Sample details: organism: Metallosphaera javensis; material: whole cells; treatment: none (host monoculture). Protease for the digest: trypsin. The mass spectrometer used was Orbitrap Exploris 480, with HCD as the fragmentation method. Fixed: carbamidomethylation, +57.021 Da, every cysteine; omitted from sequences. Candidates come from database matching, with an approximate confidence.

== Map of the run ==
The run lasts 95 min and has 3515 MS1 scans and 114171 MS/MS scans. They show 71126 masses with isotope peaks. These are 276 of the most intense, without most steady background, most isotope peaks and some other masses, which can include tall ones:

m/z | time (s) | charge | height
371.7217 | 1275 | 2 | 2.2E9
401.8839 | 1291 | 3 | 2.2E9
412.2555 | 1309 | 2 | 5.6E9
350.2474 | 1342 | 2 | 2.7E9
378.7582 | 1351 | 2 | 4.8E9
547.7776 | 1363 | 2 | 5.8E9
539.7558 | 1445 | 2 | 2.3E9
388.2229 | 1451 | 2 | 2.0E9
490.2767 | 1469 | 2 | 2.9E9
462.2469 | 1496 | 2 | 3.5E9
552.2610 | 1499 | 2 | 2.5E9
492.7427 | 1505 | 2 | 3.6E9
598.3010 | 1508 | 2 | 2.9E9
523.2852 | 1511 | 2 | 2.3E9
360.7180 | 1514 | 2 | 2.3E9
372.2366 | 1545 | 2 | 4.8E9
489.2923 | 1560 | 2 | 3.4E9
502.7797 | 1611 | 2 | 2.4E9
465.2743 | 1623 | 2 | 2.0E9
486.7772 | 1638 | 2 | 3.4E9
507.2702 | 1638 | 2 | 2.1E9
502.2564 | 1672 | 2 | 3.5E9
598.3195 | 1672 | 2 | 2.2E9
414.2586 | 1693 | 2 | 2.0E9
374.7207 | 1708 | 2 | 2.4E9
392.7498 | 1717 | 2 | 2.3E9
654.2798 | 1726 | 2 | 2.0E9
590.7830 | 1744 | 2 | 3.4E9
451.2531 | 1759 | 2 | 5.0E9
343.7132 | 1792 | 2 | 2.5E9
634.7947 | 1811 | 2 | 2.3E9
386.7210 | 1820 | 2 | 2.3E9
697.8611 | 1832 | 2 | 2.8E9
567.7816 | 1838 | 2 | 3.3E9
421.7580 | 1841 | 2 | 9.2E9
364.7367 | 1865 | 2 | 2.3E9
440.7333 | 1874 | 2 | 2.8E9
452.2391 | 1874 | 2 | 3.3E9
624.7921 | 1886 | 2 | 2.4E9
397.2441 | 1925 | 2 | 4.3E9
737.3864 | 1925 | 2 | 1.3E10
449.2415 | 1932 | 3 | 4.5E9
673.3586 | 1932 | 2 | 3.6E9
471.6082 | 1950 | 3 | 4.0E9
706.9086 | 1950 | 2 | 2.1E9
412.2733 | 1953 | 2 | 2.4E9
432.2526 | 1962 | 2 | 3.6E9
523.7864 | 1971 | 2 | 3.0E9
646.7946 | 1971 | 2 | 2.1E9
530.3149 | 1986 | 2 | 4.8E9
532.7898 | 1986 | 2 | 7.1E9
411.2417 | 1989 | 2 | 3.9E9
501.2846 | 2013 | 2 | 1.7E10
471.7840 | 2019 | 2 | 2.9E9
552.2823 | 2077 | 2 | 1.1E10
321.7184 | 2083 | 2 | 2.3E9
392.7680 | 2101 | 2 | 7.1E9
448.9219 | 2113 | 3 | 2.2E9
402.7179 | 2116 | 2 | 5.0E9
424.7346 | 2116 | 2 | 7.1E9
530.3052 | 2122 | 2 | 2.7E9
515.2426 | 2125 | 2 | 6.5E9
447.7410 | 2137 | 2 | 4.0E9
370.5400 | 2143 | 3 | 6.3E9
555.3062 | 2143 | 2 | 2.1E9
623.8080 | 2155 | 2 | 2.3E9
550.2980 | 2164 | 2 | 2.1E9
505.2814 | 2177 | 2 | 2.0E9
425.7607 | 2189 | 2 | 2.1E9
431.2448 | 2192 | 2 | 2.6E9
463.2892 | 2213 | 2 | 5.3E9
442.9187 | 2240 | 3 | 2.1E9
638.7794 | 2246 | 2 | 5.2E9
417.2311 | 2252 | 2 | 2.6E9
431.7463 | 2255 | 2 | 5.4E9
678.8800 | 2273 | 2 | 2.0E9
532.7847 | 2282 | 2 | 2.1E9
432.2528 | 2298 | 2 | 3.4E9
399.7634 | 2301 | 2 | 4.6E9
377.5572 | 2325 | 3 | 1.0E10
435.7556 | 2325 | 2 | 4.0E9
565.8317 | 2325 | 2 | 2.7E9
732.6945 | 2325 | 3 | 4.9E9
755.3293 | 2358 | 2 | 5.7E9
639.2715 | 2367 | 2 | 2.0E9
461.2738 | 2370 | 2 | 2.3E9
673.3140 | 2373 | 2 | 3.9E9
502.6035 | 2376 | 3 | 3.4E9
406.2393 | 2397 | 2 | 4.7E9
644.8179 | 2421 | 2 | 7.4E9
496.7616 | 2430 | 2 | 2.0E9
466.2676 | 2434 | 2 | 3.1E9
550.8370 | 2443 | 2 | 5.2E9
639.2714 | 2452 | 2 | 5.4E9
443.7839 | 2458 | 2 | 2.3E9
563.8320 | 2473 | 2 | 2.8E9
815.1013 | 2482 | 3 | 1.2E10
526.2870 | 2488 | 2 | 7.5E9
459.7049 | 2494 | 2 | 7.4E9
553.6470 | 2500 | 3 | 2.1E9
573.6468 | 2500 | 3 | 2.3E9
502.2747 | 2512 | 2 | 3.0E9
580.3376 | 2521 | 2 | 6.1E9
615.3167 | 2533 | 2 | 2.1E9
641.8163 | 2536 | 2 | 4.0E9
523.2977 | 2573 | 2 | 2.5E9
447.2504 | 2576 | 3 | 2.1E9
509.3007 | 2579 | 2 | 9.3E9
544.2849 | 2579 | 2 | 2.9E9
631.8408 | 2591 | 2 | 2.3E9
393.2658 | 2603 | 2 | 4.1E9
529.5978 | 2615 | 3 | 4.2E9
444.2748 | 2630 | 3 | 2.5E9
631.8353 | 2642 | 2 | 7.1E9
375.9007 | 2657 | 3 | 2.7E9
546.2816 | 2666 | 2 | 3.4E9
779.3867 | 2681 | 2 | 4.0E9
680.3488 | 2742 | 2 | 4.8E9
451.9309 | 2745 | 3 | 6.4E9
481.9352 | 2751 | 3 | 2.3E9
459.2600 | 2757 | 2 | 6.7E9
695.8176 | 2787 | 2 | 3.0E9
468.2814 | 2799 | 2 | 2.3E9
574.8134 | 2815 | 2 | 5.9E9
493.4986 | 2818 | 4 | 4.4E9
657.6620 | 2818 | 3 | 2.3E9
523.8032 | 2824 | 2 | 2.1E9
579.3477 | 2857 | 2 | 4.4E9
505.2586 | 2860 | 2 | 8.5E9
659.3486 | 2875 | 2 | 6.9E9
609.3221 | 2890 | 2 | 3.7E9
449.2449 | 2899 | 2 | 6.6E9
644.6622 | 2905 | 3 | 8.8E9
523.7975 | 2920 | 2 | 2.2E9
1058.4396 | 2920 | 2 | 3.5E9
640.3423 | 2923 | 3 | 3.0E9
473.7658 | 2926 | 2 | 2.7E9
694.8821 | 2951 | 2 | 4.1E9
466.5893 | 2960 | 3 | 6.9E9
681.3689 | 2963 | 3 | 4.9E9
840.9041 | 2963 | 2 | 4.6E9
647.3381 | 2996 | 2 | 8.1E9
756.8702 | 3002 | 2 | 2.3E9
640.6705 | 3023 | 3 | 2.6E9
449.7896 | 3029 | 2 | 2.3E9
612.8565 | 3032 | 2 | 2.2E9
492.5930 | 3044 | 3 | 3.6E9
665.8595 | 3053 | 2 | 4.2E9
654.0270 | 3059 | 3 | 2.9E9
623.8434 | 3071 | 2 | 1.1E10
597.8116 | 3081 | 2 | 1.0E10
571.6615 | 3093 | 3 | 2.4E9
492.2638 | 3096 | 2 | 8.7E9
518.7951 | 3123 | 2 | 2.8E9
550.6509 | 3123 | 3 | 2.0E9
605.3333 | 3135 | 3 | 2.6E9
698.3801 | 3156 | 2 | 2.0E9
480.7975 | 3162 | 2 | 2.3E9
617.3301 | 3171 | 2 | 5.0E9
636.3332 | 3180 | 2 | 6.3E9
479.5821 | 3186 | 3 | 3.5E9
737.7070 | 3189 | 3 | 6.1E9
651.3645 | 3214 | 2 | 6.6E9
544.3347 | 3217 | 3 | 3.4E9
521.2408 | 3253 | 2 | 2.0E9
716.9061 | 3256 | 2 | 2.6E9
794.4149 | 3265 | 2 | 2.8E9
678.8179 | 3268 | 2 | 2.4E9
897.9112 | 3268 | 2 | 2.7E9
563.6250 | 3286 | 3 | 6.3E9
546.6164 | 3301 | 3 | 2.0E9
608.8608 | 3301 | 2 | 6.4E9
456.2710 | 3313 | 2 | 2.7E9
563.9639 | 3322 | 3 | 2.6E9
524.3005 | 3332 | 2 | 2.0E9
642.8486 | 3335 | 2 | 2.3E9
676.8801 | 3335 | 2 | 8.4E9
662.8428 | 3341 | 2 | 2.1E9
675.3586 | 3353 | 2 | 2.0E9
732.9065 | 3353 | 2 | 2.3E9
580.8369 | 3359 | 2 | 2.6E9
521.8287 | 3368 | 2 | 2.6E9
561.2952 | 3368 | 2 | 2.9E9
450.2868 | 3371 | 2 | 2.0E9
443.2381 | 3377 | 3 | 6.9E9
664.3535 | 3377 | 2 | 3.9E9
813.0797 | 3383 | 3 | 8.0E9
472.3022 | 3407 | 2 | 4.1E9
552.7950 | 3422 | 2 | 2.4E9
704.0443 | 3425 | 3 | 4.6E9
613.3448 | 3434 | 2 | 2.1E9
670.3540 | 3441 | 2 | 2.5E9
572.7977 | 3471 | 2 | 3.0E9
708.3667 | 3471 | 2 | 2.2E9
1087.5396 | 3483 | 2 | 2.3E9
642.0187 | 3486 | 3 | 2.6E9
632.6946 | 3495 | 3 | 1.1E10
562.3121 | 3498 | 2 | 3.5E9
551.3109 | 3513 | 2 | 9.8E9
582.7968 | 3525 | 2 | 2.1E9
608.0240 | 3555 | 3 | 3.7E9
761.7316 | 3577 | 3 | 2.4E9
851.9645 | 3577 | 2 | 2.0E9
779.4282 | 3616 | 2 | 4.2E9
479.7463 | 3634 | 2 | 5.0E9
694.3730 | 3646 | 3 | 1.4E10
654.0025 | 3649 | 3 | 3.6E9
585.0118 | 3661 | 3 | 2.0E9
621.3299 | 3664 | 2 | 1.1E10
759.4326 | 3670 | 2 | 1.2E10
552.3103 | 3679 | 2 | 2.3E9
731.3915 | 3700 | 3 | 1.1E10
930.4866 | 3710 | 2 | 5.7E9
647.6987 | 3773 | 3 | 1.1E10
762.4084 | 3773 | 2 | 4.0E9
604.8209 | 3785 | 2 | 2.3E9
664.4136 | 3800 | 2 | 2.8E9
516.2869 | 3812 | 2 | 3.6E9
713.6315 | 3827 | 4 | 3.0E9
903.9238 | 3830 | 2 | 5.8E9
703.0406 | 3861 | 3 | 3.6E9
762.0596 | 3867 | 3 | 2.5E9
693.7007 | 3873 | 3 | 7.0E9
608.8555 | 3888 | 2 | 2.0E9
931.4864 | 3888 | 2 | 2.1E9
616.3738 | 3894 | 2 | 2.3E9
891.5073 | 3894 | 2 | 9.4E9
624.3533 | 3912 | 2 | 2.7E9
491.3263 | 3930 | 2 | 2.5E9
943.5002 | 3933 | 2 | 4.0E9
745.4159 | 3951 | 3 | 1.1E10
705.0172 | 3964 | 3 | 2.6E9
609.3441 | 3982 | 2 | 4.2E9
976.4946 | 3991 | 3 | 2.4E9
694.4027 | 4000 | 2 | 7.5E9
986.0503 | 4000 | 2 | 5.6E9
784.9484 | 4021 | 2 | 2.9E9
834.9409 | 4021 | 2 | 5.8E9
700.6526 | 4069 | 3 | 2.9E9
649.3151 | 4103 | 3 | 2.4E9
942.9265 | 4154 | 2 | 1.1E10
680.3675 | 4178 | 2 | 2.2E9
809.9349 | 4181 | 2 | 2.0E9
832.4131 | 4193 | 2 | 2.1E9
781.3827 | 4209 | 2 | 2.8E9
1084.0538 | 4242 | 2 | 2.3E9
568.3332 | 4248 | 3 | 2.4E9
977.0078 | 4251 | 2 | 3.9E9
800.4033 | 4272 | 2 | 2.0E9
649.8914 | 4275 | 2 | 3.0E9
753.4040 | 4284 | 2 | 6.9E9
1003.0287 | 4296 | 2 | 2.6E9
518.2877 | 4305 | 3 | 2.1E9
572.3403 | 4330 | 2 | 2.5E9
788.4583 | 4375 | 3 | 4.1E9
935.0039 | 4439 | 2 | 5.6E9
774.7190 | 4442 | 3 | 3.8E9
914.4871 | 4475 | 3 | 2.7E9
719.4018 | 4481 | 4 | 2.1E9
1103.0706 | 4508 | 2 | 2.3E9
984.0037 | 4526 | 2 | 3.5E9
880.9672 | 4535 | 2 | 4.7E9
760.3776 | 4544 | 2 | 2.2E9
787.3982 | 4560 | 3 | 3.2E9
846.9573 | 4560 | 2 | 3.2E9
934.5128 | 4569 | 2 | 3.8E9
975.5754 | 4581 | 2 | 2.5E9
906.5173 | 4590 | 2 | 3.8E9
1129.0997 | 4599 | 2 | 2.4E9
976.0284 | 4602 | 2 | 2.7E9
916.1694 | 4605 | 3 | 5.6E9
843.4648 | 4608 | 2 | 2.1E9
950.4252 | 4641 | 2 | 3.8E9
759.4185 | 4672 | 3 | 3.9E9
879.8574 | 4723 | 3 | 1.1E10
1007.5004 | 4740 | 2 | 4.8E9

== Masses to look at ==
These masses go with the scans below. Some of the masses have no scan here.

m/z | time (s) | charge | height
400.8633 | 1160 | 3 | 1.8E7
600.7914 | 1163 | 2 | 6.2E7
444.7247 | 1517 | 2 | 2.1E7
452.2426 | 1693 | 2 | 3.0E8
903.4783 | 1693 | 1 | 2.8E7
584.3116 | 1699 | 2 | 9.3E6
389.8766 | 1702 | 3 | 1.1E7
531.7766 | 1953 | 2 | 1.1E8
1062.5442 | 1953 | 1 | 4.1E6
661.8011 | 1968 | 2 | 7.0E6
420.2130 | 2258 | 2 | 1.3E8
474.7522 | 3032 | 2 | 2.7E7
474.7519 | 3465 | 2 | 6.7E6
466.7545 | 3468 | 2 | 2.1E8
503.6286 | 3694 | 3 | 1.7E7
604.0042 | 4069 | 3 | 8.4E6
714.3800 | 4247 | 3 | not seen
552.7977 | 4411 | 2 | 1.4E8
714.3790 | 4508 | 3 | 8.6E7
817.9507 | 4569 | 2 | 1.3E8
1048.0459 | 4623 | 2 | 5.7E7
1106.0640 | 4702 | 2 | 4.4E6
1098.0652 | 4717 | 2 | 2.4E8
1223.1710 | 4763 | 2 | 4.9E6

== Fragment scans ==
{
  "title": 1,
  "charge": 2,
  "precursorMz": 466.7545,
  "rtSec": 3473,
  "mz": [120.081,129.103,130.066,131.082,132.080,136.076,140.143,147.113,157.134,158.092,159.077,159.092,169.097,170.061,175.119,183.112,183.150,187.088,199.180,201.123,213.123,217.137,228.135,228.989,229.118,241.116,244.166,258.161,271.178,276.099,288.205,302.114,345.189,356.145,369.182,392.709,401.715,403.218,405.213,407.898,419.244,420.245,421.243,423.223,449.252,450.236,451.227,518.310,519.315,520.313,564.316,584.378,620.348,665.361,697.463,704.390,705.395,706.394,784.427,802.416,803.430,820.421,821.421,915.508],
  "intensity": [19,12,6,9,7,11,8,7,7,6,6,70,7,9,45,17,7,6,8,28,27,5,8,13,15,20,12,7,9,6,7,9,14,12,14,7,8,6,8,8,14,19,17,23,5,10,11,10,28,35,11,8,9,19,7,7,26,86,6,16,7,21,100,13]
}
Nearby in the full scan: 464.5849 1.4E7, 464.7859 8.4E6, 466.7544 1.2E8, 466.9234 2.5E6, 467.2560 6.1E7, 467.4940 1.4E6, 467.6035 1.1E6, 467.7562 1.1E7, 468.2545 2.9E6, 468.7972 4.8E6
Hits: {"IDWVMLR": "95%"}
What each peak is: y1-NH3 (158.092); immonium W (159.092); y1 (175.119); a2 (201.123); b2 (229.118); y2-NH3 (271.178); y2 (288.205); y3 (419.244); y4 (518.310); y5 (704.390)

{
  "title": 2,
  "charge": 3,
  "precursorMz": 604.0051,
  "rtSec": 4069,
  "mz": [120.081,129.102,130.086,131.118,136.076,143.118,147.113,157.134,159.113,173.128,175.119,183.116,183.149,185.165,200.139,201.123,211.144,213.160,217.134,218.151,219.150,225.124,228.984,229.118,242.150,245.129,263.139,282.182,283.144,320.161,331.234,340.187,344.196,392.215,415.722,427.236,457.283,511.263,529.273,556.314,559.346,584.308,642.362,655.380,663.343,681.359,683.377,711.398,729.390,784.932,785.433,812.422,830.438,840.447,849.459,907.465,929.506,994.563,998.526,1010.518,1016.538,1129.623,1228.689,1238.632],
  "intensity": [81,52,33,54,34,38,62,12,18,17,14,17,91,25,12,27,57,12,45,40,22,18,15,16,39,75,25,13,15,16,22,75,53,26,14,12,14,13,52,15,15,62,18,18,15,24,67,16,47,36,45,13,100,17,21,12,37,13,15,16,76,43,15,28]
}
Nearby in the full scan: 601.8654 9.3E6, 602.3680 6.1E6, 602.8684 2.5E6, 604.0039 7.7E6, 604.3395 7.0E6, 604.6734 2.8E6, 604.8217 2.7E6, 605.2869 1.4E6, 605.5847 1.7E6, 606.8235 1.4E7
Hits: unidentified

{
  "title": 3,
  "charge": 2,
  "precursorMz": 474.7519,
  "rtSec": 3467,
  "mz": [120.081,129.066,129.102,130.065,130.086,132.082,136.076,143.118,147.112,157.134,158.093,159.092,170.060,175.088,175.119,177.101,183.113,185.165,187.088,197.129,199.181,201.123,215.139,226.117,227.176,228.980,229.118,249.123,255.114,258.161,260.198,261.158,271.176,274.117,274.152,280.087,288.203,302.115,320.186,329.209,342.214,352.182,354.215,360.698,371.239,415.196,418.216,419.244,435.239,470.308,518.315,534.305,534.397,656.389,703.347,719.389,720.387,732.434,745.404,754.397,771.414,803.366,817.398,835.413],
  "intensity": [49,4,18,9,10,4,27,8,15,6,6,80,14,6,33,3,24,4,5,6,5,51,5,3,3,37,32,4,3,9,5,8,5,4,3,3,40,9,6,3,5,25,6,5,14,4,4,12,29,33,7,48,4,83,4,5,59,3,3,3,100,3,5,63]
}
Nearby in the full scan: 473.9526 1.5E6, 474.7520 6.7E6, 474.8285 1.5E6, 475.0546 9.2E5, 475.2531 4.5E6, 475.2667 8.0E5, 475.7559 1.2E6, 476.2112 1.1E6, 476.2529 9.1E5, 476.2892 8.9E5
Relative to scan 1, this peptide measures about 15.99 Da heavier. Recurring here: scan 1's b2, y1 and y2. Shifted by that mass: scan 1's y3 to 435.239, y4 to 534.305, y5 to 720.387.
Hits: {"IDWVM(ox)LR": "99%"}
What each peak is: y1-NH3 (158.093); immonium W (159.092); y1 (175.119); a2 (201.123); b2 (229.118); y2-NH3 (271.176); DW-CO internal (274.117); y2 (288.203); DW internal (302.115); y5-NH3++ (352.182); y5++ (360.698); y3-CH4SO (371.239); b3 (415.196); y6++ (418.216); y3 (435.239); y4-CH4SO (470.308); y4 (534.305); y5-CH4SO (656.389); y5 (720.387); y6-CH4SO (771.414); y6-H2O (817.398); y6 (835.413)

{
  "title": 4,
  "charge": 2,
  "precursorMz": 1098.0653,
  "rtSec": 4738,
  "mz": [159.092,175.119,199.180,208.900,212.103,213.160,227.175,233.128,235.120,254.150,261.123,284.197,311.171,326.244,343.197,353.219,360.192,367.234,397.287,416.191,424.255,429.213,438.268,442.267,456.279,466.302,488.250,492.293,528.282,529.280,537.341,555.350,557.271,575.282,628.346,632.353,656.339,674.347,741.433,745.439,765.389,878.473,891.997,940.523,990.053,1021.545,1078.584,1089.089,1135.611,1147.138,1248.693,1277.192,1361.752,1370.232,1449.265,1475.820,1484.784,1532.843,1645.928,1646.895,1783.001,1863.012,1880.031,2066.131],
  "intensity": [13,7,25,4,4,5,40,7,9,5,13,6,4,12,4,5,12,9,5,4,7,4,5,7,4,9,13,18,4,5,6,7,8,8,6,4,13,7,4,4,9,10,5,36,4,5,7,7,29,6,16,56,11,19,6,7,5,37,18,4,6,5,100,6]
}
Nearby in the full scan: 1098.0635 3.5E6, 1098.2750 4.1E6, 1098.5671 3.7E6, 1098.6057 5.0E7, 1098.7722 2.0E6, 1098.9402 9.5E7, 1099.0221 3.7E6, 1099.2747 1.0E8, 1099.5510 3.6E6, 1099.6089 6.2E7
Hits: {"SFESATATSAIDIALWDLVGK": "60%"}
What each peak is: immonium W (159.092); y14-NH3 (1484.784)
Probably co-isolated: ILVASAWPYVQSVPHLGNLIGSILSADVFAR [z=3] - y1 (175.119); b2 (227.175); b3 (326.244); y4 (492.293); b6 (555.350); b7 (741.433); y7 (765.389); y8 (878.473); y10 (1078.584); y11 (1135.611); y12 (1248.693); y14 (1475.820); y15 (1532.843); y16 (1645.928); y18 (1880.031); y20 (2066.131)

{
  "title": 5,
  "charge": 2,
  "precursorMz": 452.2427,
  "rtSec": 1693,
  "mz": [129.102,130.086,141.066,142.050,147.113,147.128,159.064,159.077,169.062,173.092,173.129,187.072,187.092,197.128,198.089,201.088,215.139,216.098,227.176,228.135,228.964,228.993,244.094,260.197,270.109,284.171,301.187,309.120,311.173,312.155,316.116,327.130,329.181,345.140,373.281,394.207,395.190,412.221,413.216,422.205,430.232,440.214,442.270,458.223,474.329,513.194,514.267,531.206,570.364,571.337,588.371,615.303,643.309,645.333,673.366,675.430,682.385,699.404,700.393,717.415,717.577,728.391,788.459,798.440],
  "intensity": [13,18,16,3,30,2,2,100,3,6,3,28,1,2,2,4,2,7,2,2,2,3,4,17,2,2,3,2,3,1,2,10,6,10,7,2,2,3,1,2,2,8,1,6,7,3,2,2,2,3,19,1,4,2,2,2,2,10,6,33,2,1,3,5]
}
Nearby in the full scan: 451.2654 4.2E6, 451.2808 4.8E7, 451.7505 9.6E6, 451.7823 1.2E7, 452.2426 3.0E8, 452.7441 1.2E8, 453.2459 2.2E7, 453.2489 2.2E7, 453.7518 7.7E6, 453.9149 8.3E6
Hits: {"DAENTLIK": "99%"}
What each peak is: y1-H2O (129.102); y1-NH3 (130.086); y1 (147.113); a2 (159.077); b2-H2O (169.062); AE-CO internal (173.092); b2 (187.072); TL-H2O internal (197.128); NT-H2O internal (198.089); AE internal (201.088); TL internal (215.139); NT internal (216.098); LI internal (227.176); EN internal (244.094); y2 (260.197); NTL-H2O internal (311.173); b3 (316.116); ENT-H2O internal (327.130); NTL internal (329.181); ENT internal (345.140); y3 (373.281); NTLI internal (442.270); ENTL internal (458.223); y4 (474.329); b5-H2O (513.194); b5 (531.206); y5-H2O (570.364); y5 (588.371); y6-H2O (699.404); y6-NH3 (700.393); y6 (717.415); y7 (788.459)

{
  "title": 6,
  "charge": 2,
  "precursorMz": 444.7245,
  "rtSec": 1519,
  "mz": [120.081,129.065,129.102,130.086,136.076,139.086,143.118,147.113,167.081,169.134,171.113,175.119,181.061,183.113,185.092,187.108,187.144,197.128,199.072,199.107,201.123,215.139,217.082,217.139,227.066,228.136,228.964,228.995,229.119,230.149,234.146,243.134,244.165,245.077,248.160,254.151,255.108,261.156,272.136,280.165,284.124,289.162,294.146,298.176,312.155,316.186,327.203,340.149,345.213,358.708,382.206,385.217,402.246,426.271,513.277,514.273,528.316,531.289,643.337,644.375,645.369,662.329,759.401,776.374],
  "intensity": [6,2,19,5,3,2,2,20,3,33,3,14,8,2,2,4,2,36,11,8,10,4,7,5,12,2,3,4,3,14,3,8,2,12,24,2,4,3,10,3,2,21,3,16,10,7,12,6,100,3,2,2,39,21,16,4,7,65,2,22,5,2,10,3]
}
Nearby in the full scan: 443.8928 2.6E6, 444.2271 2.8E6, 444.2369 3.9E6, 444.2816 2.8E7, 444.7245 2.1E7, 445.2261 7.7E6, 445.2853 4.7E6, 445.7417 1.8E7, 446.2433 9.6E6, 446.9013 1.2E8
Hits: {"EDIEINR": "98%"}
What each peak is: y1 (175.119); a2 (217.082); b2-H2O (227.066); b2 (245.077); y2-NH3 (272.136); y2 (289.162); b3-H2O (340.149); y3-NH3 (385.217); y3 (402.246); y4-H2O (513.277); y4 (531.289); y5 (644.375); y6 (759.401)

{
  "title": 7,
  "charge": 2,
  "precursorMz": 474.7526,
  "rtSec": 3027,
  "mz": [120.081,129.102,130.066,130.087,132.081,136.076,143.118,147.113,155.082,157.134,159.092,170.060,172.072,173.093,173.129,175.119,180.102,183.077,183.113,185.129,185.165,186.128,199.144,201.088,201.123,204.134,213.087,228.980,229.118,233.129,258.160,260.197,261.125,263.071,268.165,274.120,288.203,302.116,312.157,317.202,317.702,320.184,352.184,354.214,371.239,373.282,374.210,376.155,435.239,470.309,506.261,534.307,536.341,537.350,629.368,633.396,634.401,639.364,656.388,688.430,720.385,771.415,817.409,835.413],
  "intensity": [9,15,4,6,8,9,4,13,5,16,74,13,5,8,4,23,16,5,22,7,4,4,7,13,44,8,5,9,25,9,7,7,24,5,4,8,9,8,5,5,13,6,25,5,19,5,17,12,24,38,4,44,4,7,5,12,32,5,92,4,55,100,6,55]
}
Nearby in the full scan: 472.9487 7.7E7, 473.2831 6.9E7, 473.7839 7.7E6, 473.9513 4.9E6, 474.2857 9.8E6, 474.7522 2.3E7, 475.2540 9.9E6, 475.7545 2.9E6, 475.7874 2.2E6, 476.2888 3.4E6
Same precursor as scan 3, but 7 min earlier. Shared peaks include scan 3's b2, y1, y2, y3, y4, y5 and y6.
Hits: {"IDWVM(ox)LR": "99%"}
What each peak is: immonium W (159.092); y1 (175.119); a2 (201.123); b2 (229.118); y2 (288.203); y5-NH3++ (352.184); y3-CH4SO (371.239); y3 (435.239); y4-CH4SO (470.309); y4 (534.307); y5-CH4SO (656.388); y5 (720.385); y6-CH4SO (771.415); y6-H2O (817.409); y6 (835.413)

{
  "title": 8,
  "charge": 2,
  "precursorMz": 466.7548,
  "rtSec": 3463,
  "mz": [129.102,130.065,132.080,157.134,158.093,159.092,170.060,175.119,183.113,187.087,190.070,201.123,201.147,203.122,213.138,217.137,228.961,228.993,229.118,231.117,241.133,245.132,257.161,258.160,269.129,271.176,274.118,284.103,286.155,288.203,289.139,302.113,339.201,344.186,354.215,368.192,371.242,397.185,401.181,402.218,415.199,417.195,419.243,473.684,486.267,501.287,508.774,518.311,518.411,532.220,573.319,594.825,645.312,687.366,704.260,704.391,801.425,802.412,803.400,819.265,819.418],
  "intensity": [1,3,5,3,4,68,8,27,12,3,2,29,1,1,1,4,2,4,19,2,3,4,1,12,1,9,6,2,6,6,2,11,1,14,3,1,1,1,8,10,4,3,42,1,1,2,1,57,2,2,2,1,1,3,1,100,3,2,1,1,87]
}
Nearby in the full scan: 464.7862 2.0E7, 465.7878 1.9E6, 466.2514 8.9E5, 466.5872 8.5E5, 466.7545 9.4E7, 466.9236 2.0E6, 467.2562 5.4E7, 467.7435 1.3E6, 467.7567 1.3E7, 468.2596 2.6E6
The same precursor as scan 1 and at about the same time. Shared peaks include scan 1's b2, y1, y2, y3, y4 and y5.
Hits: {"IDWVMLR": "99%"}
What each peak is: y1-NH3 (158.093); immonium W (159.092); y1 (175.119); a2 (201.123); VM-CO internal (203.122); ML-CO internal (217.137); b2 (229.118); VM internal (231.117); ML internal (245.132); WV-CO internal (258.160); y2-NH3 (271.176); DW-CO internal (274.118); WV internal (286.155); y2 (288.203); DW internal (302.113); y5-NH3++ (344.186); b3-H2O (397.185); DWV internal (401.181); y3-NH3 (402.218); b3 (415.199); WVM internal (417.195); y3 (419.243); y4-NH3 (501.287); y4 (518.311); DWVM internal (532.220); b5 (645.312); y5-NH3 (687.366); y5 (704.391); y6 (819.418)

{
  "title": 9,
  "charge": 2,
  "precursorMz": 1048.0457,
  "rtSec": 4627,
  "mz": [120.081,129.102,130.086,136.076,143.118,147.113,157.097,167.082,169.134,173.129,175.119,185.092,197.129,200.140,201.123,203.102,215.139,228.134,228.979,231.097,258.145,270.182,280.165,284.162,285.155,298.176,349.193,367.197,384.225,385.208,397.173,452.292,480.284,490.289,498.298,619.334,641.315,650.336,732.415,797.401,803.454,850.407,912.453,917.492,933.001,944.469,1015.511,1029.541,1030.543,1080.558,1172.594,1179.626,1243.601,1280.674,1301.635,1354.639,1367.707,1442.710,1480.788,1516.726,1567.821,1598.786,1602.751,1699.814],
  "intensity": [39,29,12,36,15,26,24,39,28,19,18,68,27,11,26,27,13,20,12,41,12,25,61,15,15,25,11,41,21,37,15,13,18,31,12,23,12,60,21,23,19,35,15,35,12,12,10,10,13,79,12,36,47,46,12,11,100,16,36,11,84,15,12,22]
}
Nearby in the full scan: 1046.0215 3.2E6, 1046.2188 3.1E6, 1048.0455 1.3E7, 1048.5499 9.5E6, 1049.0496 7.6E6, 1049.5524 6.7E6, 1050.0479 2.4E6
Hits: {"TEPSISLSTVYNALETLEK": "99%"}
What each peak is: y1-H2O (129.102); y1-NH3 (130.086); immonium Y (136.076); y1 (147.113); PS-CO internal (157.097); PS-H2O internal (167.082); SI-CO internal (173.129); PS internal (185.092); TL-H2O internal (197.129); SI internal (201.123); a2 (203.102); TL internal (215.139); b2 (231.097); y2-H2O (258.145); PSI-H2O internal (280.165); PSI internal (298.176); PSIS internal (385.208); b4-H2O (397.173); y4 (490.289); y5 (619.334); y6 (732.415); b8-H2O (797.401); y7 (803.454); y8 (917.492); y17++ (933.001); y9 (1080.558); y10 (1179.626); y11 (1280.674); y12 (1367.707); y13 (1480.788); y14 (1567.821)

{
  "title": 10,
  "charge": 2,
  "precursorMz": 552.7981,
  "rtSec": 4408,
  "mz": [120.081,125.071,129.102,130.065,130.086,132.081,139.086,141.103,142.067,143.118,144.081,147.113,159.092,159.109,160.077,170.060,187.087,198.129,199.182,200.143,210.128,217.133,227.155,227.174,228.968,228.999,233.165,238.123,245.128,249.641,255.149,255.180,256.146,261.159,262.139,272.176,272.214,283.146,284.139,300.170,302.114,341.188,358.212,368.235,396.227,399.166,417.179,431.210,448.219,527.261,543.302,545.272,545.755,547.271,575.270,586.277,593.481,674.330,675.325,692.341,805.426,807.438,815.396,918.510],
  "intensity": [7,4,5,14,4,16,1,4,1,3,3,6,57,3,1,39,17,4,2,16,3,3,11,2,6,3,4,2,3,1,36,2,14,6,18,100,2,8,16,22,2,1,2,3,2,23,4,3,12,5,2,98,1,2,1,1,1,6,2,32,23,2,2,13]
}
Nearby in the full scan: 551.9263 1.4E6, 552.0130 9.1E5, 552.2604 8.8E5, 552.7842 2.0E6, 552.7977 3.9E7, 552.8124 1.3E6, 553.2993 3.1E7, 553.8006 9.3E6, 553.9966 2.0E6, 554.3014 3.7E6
Hits: {"WIIFPWDK": "99%"}
What each peak is: immonium F (120.081); y1-H2O (129.102); y1-NH3 (130.086); y1 (147.113); immonium W (159.092); II-CO internal (199.182); FP-CO internal (217.133); II internal (227.174); IF-CO internal (233.165); FP internal (245.128); PW-CO internal (256.146); IF internal (261.159); y2 (262.139); a2 (272.176); PW internal (284.139); b2 (300.170); WD internal (302.114); IFP internal (358.212); PWD internal (399.166); FPW internal (431.210); y3 (448.219); y4-H2O (527.261); y4 (545.272); y5-H2O (674.330); y5 (692.341); y6 (805.426); y7 (918.510)

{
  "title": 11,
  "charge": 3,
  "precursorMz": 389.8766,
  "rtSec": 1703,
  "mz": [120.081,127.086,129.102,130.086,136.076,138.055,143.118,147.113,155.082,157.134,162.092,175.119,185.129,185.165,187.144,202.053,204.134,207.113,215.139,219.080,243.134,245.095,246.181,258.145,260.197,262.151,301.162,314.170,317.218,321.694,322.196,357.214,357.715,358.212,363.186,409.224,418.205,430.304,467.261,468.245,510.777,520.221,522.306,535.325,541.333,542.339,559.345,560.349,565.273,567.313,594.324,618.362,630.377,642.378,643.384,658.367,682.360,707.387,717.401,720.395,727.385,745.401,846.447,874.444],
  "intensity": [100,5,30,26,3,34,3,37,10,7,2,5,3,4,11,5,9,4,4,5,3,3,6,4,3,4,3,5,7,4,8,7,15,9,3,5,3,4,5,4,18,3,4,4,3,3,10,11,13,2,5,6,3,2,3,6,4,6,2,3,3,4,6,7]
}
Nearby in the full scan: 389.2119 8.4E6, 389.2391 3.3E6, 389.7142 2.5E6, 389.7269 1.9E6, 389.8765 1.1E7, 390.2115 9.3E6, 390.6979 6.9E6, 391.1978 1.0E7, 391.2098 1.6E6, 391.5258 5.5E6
Hits: {"FSGRPLFSEK": "99%"}
What each peak is: immonium F (120.081); y1-H2O (129.102); y1-NH3 (130.086); y1 (147.113); a2 (207.113); y2-H2O (258.145); SGR internal (301.162); PLF internal (358.212); y3 (363.186); y8++ (467.261); y9++ (510.777); b6 (658.367); y6 (720.395)

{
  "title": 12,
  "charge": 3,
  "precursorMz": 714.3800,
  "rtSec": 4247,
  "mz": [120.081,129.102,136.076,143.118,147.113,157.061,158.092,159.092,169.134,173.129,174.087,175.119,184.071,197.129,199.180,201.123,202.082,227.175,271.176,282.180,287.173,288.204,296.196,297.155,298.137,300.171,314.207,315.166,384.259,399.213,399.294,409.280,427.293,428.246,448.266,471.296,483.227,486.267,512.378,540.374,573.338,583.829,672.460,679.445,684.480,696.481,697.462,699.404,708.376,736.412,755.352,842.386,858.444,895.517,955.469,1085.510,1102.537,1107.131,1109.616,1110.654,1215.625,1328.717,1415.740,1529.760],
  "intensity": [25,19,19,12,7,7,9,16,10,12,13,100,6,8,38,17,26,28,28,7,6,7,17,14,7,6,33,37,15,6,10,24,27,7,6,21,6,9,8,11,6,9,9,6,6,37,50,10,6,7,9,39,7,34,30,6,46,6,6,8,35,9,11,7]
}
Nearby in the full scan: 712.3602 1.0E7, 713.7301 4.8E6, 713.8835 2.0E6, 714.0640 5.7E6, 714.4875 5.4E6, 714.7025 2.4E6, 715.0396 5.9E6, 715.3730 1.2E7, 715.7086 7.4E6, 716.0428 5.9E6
Hits: {"EEQGLGHTIDVIIYDGILR": "60%"}
What each peak is: immonium Y (136.076); y1-NH3 (158.092); y1 (175.119); y2-NH3 (271.176); y5++ (287.173); y2 (288.204); y3-NH3 (384.259); y5 (573.338); parent-H2O+++ (708.376); y6 (736.412)

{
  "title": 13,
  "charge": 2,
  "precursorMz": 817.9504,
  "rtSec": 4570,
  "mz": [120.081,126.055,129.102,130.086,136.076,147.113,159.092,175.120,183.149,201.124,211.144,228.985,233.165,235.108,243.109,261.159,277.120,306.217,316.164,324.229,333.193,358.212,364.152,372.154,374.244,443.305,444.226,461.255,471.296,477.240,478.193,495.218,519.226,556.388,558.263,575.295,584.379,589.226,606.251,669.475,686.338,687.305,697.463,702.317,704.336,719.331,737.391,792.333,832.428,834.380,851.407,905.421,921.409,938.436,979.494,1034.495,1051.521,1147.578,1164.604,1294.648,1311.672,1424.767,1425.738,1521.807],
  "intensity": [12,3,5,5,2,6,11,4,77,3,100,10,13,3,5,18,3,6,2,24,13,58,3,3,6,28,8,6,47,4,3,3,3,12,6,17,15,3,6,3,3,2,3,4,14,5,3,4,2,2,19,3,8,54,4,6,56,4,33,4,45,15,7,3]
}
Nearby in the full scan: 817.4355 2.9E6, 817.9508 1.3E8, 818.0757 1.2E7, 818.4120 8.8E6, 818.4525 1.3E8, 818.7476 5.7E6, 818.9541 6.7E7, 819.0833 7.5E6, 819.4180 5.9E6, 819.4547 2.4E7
Hits: {"LPIFIISFENQWK": "99%"}
What each peak is: immonium F (120.081); y1-H2O (129.102); y1-NH3 (130.086); y1 (147.113); immonium W (159.092); a2 (183.149); IS internal (201.124); b2 (211.144); IF-CO internal (233.165); SF internal (235.108); NQ internal (243.109); IF internal (261.159); FE internal (277.120); b3-H2O (306.217); y2-NH3 (316.164); b3 (324.229); y2 (333.193); PIF internal (358.212); SFE internal (364.152); ENQ internal (372.154); IFI internal (374.244); a4 (443.305); y3-NH3 (444.226); y3 (461.255); b4 (471.296); SFEN internal (478.193); a5 (556.388); y4-NH3 (558.263); y4 (575.295); b5 (584.379); a6 (669.475); y5-NH3 (687.305); b6 (697.463); y5 (704.336); y6-NH3 (834.380); y6 (851.407); y7-NH3 (921.409); y7 (938.436); y8-NH3 (1034.495); y8 (1051.521); y9-NH3 (1147.578); y9 (1164.604); y10-NH3 (1294.648); y10 (1311.672); y11 (1424.767); y12 (1521.807)

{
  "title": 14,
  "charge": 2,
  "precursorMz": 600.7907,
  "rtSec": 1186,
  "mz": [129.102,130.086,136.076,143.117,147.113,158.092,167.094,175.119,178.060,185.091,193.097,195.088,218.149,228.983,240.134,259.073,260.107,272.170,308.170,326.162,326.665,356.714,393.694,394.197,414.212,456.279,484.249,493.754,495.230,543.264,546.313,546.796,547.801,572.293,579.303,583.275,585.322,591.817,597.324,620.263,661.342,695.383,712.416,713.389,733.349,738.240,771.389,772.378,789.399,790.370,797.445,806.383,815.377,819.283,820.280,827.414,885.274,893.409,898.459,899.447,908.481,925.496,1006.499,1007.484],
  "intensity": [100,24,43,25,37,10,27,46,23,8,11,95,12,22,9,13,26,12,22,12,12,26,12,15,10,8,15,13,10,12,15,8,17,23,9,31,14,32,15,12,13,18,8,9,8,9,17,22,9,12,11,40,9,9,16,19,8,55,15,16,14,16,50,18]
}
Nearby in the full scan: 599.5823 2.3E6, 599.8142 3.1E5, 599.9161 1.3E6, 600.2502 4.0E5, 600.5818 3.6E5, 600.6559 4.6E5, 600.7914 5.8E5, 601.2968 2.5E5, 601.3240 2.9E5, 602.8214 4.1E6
Hits: {"GHLSPENYQR": "90%"}
What each peak is: immonium Y (136.076); y1-NH3 (158.092); a2 (167.094); y1 (175.119); b2 (195.088); b3 (308.170); y6 (806.383); y7 (893.409); y8 (1006.499)

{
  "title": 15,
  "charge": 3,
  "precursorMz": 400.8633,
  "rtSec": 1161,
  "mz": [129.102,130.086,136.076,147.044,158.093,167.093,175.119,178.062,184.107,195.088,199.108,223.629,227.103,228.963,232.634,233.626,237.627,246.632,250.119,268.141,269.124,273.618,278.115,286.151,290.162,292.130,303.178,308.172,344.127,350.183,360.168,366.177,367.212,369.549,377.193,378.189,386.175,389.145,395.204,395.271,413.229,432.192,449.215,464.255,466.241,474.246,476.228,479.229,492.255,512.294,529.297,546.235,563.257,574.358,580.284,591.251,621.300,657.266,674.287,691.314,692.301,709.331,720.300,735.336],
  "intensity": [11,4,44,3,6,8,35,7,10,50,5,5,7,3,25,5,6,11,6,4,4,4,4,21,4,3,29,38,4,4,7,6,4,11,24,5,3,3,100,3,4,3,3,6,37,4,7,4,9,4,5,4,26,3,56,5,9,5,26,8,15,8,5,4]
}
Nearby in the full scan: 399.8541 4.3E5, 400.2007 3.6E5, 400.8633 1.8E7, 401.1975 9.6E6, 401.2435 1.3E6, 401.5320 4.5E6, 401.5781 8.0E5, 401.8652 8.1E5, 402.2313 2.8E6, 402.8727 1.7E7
Same neutral mass as scan 14, at another charge and at about the same time. Shared peaks include scan 14's b2, b3 and y1.
Hits: {"GHLSPENYQR": "99%"}
What each peak is: immonium Y (136.076); y1-NH3 (158.093); a2 (167.093); y1 (175.119); b2 (195.088); PE-CO internal (199.108); PE internal (227.103); y3++ (233.626); b5-H2O++ (237.627); b5++ (246.632); NY-CO internal (250.119); NY internal (278.115); y2-NH3 (286.151); b3-H2O (290.162); YQ internal (292.130); y2 (303.178); b3 (308.172); b4-H2O (377.193); b4 (395.204); y3-NH3 (449.215); y3 (466.241); b5-H2O (474.246); b5 (492.255); y4-NH3 (563.257); y4 (580.284); b6 (621.300); y5-H2O (691.314); y5-NH3 (692.301); y5 (709.331); b7 (735.336)

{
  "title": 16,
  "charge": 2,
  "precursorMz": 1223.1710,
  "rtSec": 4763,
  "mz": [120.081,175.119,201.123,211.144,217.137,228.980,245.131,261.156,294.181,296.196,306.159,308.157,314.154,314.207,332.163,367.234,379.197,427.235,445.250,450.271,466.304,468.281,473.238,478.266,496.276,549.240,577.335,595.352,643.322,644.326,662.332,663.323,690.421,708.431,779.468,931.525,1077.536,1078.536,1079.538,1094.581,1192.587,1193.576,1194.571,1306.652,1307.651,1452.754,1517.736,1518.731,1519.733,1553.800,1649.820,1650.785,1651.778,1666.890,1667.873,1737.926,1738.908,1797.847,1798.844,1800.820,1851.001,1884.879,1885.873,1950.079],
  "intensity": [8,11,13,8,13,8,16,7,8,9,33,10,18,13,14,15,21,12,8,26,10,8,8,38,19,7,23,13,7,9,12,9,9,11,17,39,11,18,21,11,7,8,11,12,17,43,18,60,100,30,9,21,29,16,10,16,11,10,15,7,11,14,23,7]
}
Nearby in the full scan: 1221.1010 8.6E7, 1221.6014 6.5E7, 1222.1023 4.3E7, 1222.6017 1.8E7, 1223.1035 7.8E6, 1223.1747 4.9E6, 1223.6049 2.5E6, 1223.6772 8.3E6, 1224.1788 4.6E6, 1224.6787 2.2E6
Hits: {"EPLGVVLAITPFNYPLFDVVNK": "90%"}
What each peak is: immonium F (120.081); y2 (261.156); PLGV internal (367.234); b4-H2O (379.197); PLGVV internal (466.304); a5 (468.281); PLFD internal (473.238); b5-H2O (478.266); b5 (496.276); b6-H2O (577.335); b6 (595.352); b7-H2O (690.421); b7 (708.431); b8 (779.468); y8 (931.525); y9 (1094.581); y12 (1452.754); y13 (1553.800); y14 (1666.890); y15 (1737.926); y16 (1851.001); y17 (1950.079)

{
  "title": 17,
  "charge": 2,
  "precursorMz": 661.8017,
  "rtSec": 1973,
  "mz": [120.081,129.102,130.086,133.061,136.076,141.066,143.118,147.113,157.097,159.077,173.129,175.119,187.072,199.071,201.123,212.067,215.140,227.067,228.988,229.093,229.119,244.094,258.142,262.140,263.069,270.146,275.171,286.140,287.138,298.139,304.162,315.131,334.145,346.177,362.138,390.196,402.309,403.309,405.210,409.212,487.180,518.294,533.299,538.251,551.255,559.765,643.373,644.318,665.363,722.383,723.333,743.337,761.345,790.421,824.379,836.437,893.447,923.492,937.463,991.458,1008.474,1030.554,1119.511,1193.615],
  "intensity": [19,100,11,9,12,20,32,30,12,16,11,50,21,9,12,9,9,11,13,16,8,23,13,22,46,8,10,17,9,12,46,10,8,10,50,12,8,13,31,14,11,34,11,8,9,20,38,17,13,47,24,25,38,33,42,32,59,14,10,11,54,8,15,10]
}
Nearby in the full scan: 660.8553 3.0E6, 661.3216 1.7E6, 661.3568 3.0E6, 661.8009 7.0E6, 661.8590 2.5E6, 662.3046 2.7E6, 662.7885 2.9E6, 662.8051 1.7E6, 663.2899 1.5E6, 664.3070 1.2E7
Hits: {"ADQS(fo)GNGFLTER": "90%"}
What each peak is: immonium F (120.081); a2 (159.077); y1 (175.119); b2 (187.072); GNG internal (229.093); a3 (287.138); y2 (304.162); b3 (315.131); y3 (405.210); b5 (487.180); y4 (518.294); y10-H2O++ (559.765); y5 (665.363); y6 (722.383); y8 (893.447); y9-NH3 (991.458); y9 (1008.474); y10-NH3 (1119.511)

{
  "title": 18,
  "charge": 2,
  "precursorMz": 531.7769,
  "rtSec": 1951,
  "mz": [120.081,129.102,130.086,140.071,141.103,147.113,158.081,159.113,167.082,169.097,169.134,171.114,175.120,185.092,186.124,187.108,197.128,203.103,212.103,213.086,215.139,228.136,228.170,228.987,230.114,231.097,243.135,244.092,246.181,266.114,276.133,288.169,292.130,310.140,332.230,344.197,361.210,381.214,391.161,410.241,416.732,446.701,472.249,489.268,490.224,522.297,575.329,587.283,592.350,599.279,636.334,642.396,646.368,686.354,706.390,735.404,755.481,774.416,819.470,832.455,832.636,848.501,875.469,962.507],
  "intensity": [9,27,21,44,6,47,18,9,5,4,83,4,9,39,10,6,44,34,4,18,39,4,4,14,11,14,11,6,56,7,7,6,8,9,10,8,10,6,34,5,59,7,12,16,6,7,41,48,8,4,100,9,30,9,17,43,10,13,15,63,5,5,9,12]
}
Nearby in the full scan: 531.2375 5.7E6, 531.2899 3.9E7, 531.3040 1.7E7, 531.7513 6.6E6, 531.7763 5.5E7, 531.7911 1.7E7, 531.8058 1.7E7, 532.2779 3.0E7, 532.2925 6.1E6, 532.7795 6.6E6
Hits: {"ETPVFQDVK": "99%"}
What each peak is: immonium F (120.081); y1-H2O (129.102); y1-NH3 (130.086); y1 (147.113); PV-CO internal (169.134); PV internal (197.128); a2 (203.103); b2-H2O (213.086); y2-H2O (228.170); b2 (231.097); QD internal (244.092); y2 (246.181); FQ internal (276.133); b3-H2O (310.140); PVF internal (344.197); y3 (361.210); FQD internal (391.161); y7++ (416.732); y4 (489.268); PVFQD internal (587.283); y5 (636.334); PVFQDV internal (686.354); y6 (735.404); y7 (832.455)

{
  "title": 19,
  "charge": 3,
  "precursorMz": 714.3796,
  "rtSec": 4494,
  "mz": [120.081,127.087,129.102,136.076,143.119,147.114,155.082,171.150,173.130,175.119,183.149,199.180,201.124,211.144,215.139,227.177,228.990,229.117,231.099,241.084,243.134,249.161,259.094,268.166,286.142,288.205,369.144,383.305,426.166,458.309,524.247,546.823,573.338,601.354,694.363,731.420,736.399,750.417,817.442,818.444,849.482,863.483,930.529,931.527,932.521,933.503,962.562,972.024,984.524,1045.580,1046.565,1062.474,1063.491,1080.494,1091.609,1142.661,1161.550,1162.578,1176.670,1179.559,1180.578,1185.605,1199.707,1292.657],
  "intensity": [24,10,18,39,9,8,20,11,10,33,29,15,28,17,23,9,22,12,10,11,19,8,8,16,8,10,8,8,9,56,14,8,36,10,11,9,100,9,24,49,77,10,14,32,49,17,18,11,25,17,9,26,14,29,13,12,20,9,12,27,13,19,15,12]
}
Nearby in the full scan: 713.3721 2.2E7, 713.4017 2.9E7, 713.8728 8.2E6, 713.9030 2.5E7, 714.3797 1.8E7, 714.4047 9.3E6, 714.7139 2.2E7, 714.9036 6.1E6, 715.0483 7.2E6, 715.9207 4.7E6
Hits: {"EEQGLGHTIDVIIYDGILR": "99%"}
What each peak is: immonium Y (136.076); y1 (175.119); II-CO internal (199.180); ID-CO internal (201.124); TI internal (215.139); II internal (227.177); ID internal (229.117); a2 (231.099); b2-H2O (241.084); b2 (259.094); DGI internal (286.142); y2 (288.205); b3-H2O (369.144); b4-H2O (426.166); y4 (458.309); y5 (573.338); b13-H2O++ (694.363); y6 (736.399); y7 (849.482); y17-NH3++ (933.503); y8 (962.562); b10-H2O (1062.474); b10 (1080.494); b11-H2O (1161.550); y10 (1176.670); b11 (1179.559); b12 (1292.657)

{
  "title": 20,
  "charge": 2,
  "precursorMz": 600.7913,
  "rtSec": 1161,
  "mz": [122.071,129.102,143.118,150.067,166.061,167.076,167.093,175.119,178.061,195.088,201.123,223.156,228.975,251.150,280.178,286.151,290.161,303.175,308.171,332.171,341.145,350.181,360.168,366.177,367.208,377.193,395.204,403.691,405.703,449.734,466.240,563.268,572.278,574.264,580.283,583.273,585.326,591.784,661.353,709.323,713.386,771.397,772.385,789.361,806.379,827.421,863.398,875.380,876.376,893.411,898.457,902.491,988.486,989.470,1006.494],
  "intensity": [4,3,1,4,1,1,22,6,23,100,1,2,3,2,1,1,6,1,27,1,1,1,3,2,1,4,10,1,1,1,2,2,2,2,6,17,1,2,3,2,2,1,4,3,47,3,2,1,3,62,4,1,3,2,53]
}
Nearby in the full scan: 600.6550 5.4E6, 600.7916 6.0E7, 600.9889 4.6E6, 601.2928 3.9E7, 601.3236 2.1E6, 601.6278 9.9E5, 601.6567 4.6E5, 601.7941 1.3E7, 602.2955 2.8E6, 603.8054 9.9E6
The same neutral mass as scan 15, at another charge and at about the same time. Recurring here: that scan's b2, b3, b4, y1, y2, y3, y4 and y5.
Hits: {"GHLSPENYQR": "99%"}
What each peak is: a2 (167.093); y1 (175.119); b2 (195.088); LS internal (201.123); HL-CO internal (223.156); HL internal (251.150); a3 (280.178); y2-NH3 (286.151); b3-H2O (290.161); y2 (303.175); b3 (308.171); PEN internal (341.145); a4 (367.208); b4-H2O (377.193); b4 (395.204); y6++ (403.691); y3 (466.240); y9++ (572.278); y4 (580.283); parent-H2O++ (591.784); y5 (709.323); y6 (806.379); y7-NH3 (876.376); y7 (893.411); y8-H2O (988.486); y8-NH3 (989.470); y8 (1006.494)

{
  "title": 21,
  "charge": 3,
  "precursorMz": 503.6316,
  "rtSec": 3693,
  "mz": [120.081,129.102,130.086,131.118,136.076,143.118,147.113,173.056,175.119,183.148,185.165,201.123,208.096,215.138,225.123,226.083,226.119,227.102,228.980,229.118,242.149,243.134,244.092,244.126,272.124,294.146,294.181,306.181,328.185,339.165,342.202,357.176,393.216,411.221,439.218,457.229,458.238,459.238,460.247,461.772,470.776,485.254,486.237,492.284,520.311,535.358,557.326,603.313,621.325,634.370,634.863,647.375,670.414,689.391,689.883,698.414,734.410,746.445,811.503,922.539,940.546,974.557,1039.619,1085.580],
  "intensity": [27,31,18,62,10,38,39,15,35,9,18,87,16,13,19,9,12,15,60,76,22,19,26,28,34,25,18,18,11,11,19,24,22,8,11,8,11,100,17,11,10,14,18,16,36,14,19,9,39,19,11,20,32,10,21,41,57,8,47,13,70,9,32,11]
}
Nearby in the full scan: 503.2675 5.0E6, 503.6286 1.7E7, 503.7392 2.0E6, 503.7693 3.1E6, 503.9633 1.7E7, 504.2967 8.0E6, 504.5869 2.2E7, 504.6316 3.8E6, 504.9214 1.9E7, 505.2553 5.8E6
Hits: {"LQDIVELYKIFK": "90%"}
What each peak is: immonium F (120.081); y1-H2O (129.102); y1-NH3 (130.086); immonium Y (136.076); y1 (147.113); b2-NH3 (225.123); b2 (242.149); y2 (294.181); DIV internal (328.185); b3-H2O (339.165); IVE internal (342.202); b3 (357.176); DIVE internal (457.229); y7-H2O++ (461.772); y7++ (470.776); y8++ (520.311); y4 (535.358); y10++ (634.370); y11-H2O++ (689.391); y11-NH3++ (689.883); y5 (698.414); y6 (811.503); y7-H2O (922.539); y7 (940.546); y8 (1039.619); b9-NH3 (1085.580)

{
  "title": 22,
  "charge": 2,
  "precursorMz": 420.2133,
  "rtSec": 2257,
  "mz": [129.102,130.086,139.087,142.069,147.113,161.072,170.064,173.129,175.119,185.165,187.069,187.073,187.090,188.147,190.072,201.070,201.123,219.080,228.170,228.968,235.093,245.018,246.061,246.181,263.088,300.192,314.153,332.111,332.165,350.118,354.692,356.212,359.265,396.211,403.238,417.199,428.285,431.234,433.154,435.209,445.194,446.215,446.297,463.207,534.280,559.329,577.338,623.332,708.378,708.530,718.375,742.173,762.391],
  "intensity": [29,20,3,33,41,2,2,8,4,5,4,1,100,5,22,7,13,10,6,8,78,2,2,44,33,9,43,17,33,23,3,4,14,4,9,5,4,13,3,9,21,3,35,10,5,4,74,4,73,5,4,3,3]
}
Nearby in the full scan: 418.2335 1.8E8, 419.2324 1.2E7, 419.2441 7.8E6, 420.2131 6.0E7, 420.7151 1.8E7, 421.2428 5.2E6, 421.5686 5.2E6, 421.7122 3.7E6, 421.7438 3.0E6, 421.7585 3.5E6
Hits: {"MMMSLVK": "99%"}
What each peak is: y1-H2O (129.102); y1-NH3 (130.086); y1 (147.113); SL-CO internal (173.129); MS-H2O internal (201.070); SL internal (201.123); MS internal (219.080); y2-H2O (228.170); a2 (235.093); y2 (246.181); b2 (263.088); SLV internal (300.192); MSL-H2O internal (314.153); MMS-H2O internal (332.111); MSL internal (332.165); MMS internal (350.118); y6++ (354.692); y3 (359.265); y4-H2O (428.285); MSLV internal (431.234); y4 (446.297); MMSL internal (463.207); y5-H2O (559.329); y5 (577.338); y6 (708.378)

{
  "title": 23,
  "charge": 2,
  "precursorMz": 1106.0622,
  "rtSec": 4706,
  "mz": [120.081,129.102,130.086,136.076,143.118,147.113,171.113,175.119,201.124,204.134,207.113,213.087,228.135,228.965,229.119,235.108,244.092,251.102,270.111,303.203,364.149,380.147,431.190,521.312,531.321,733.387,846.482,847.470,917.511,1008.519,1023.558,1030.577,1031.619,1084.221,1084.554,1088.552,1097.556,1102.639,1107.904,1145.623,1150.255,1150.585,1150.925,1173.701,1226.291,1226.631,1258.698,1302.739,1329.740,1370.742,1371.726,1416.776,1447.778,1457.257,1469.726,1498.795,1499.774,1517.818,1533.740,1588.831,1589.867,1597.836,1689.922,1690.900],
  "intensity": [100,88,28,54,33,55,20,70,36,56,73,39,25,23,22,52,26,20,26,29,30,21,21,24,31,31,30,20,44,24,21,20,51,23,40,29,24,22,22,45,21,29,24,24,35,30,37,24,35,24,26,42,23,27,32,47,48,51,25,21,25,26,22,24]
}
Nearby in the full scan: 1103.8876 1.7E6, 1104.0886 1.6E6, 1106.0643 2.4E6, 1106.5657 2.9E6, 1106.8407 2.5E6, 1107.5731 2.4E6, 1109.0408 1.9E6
Hits: {"SFESATATSAIDIALW(ox)DLVGK": "90%"}
What each peak is: immonium F (120.081); y1-H2O (129.102); y1-NH3 (130.086); y1 (147.113); y2 (204.134); a2 (207.113); b2 (235.108); y3 (303.203); b3 (364.149); LW(ox)D internal (431.190); y5 (531.321); y6 (733.387); y7 (846.482); y8 (917.511); parent-NH3++ (1097.556); y10 (1145.623); y11 (1258.698); y12 (1329.740); y13 (1416.776); y14 (1517.818); y16 (1689.922)

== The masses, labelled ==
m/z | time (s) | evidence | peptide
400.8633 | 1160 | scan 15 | GHLSPENYQR
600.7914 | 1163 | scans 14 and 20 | GHLSPENYQR
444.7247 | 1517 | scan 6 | EDIEINR
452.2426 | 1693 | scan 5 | DAENTLIK
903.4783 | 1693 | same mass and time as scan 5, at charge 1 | DAENTLIK
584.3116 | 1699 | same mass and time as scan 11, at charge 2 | FSGRPLFSEK
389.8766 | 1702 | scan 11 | FSGRPLFSEK
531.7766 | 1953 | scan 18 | ETPVFQDVK
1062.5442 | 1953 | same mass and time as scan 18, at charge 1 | ETPVFQDVK
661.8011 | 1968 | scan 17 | ADQS(fo)GNGFLTER
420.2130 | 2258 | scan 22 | MMMSLVK
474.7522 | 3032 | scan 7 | IDWVM(ox)LR
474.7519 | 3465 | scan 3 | IDWVM(ox)LR
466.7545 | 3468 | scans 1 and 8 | IDWVMLR
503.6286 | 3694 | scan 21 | LQDIVELYKIFK
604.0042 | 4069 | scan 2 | unassigned
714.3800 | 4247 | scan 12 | EEQGLGHTIDVIIYDGILR (uncertain)
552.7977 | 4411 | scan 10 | WIIFPWDK
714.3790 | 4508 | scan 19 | EEQGLGHTIDVIIYDGILR
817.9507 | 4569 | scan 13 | LPIFIISFENQWK
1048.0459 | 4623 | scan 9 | TEPSISLSTVYNALETLEK
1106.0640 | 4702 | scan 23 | SFESATATSAIDIALW(ox)DLVGK
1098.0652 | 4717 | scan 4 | SFESATATSAIDIALWDLVGK (uncertain)
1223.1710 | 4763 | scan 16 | EPLGVVLAITPFNYPLFDVVNK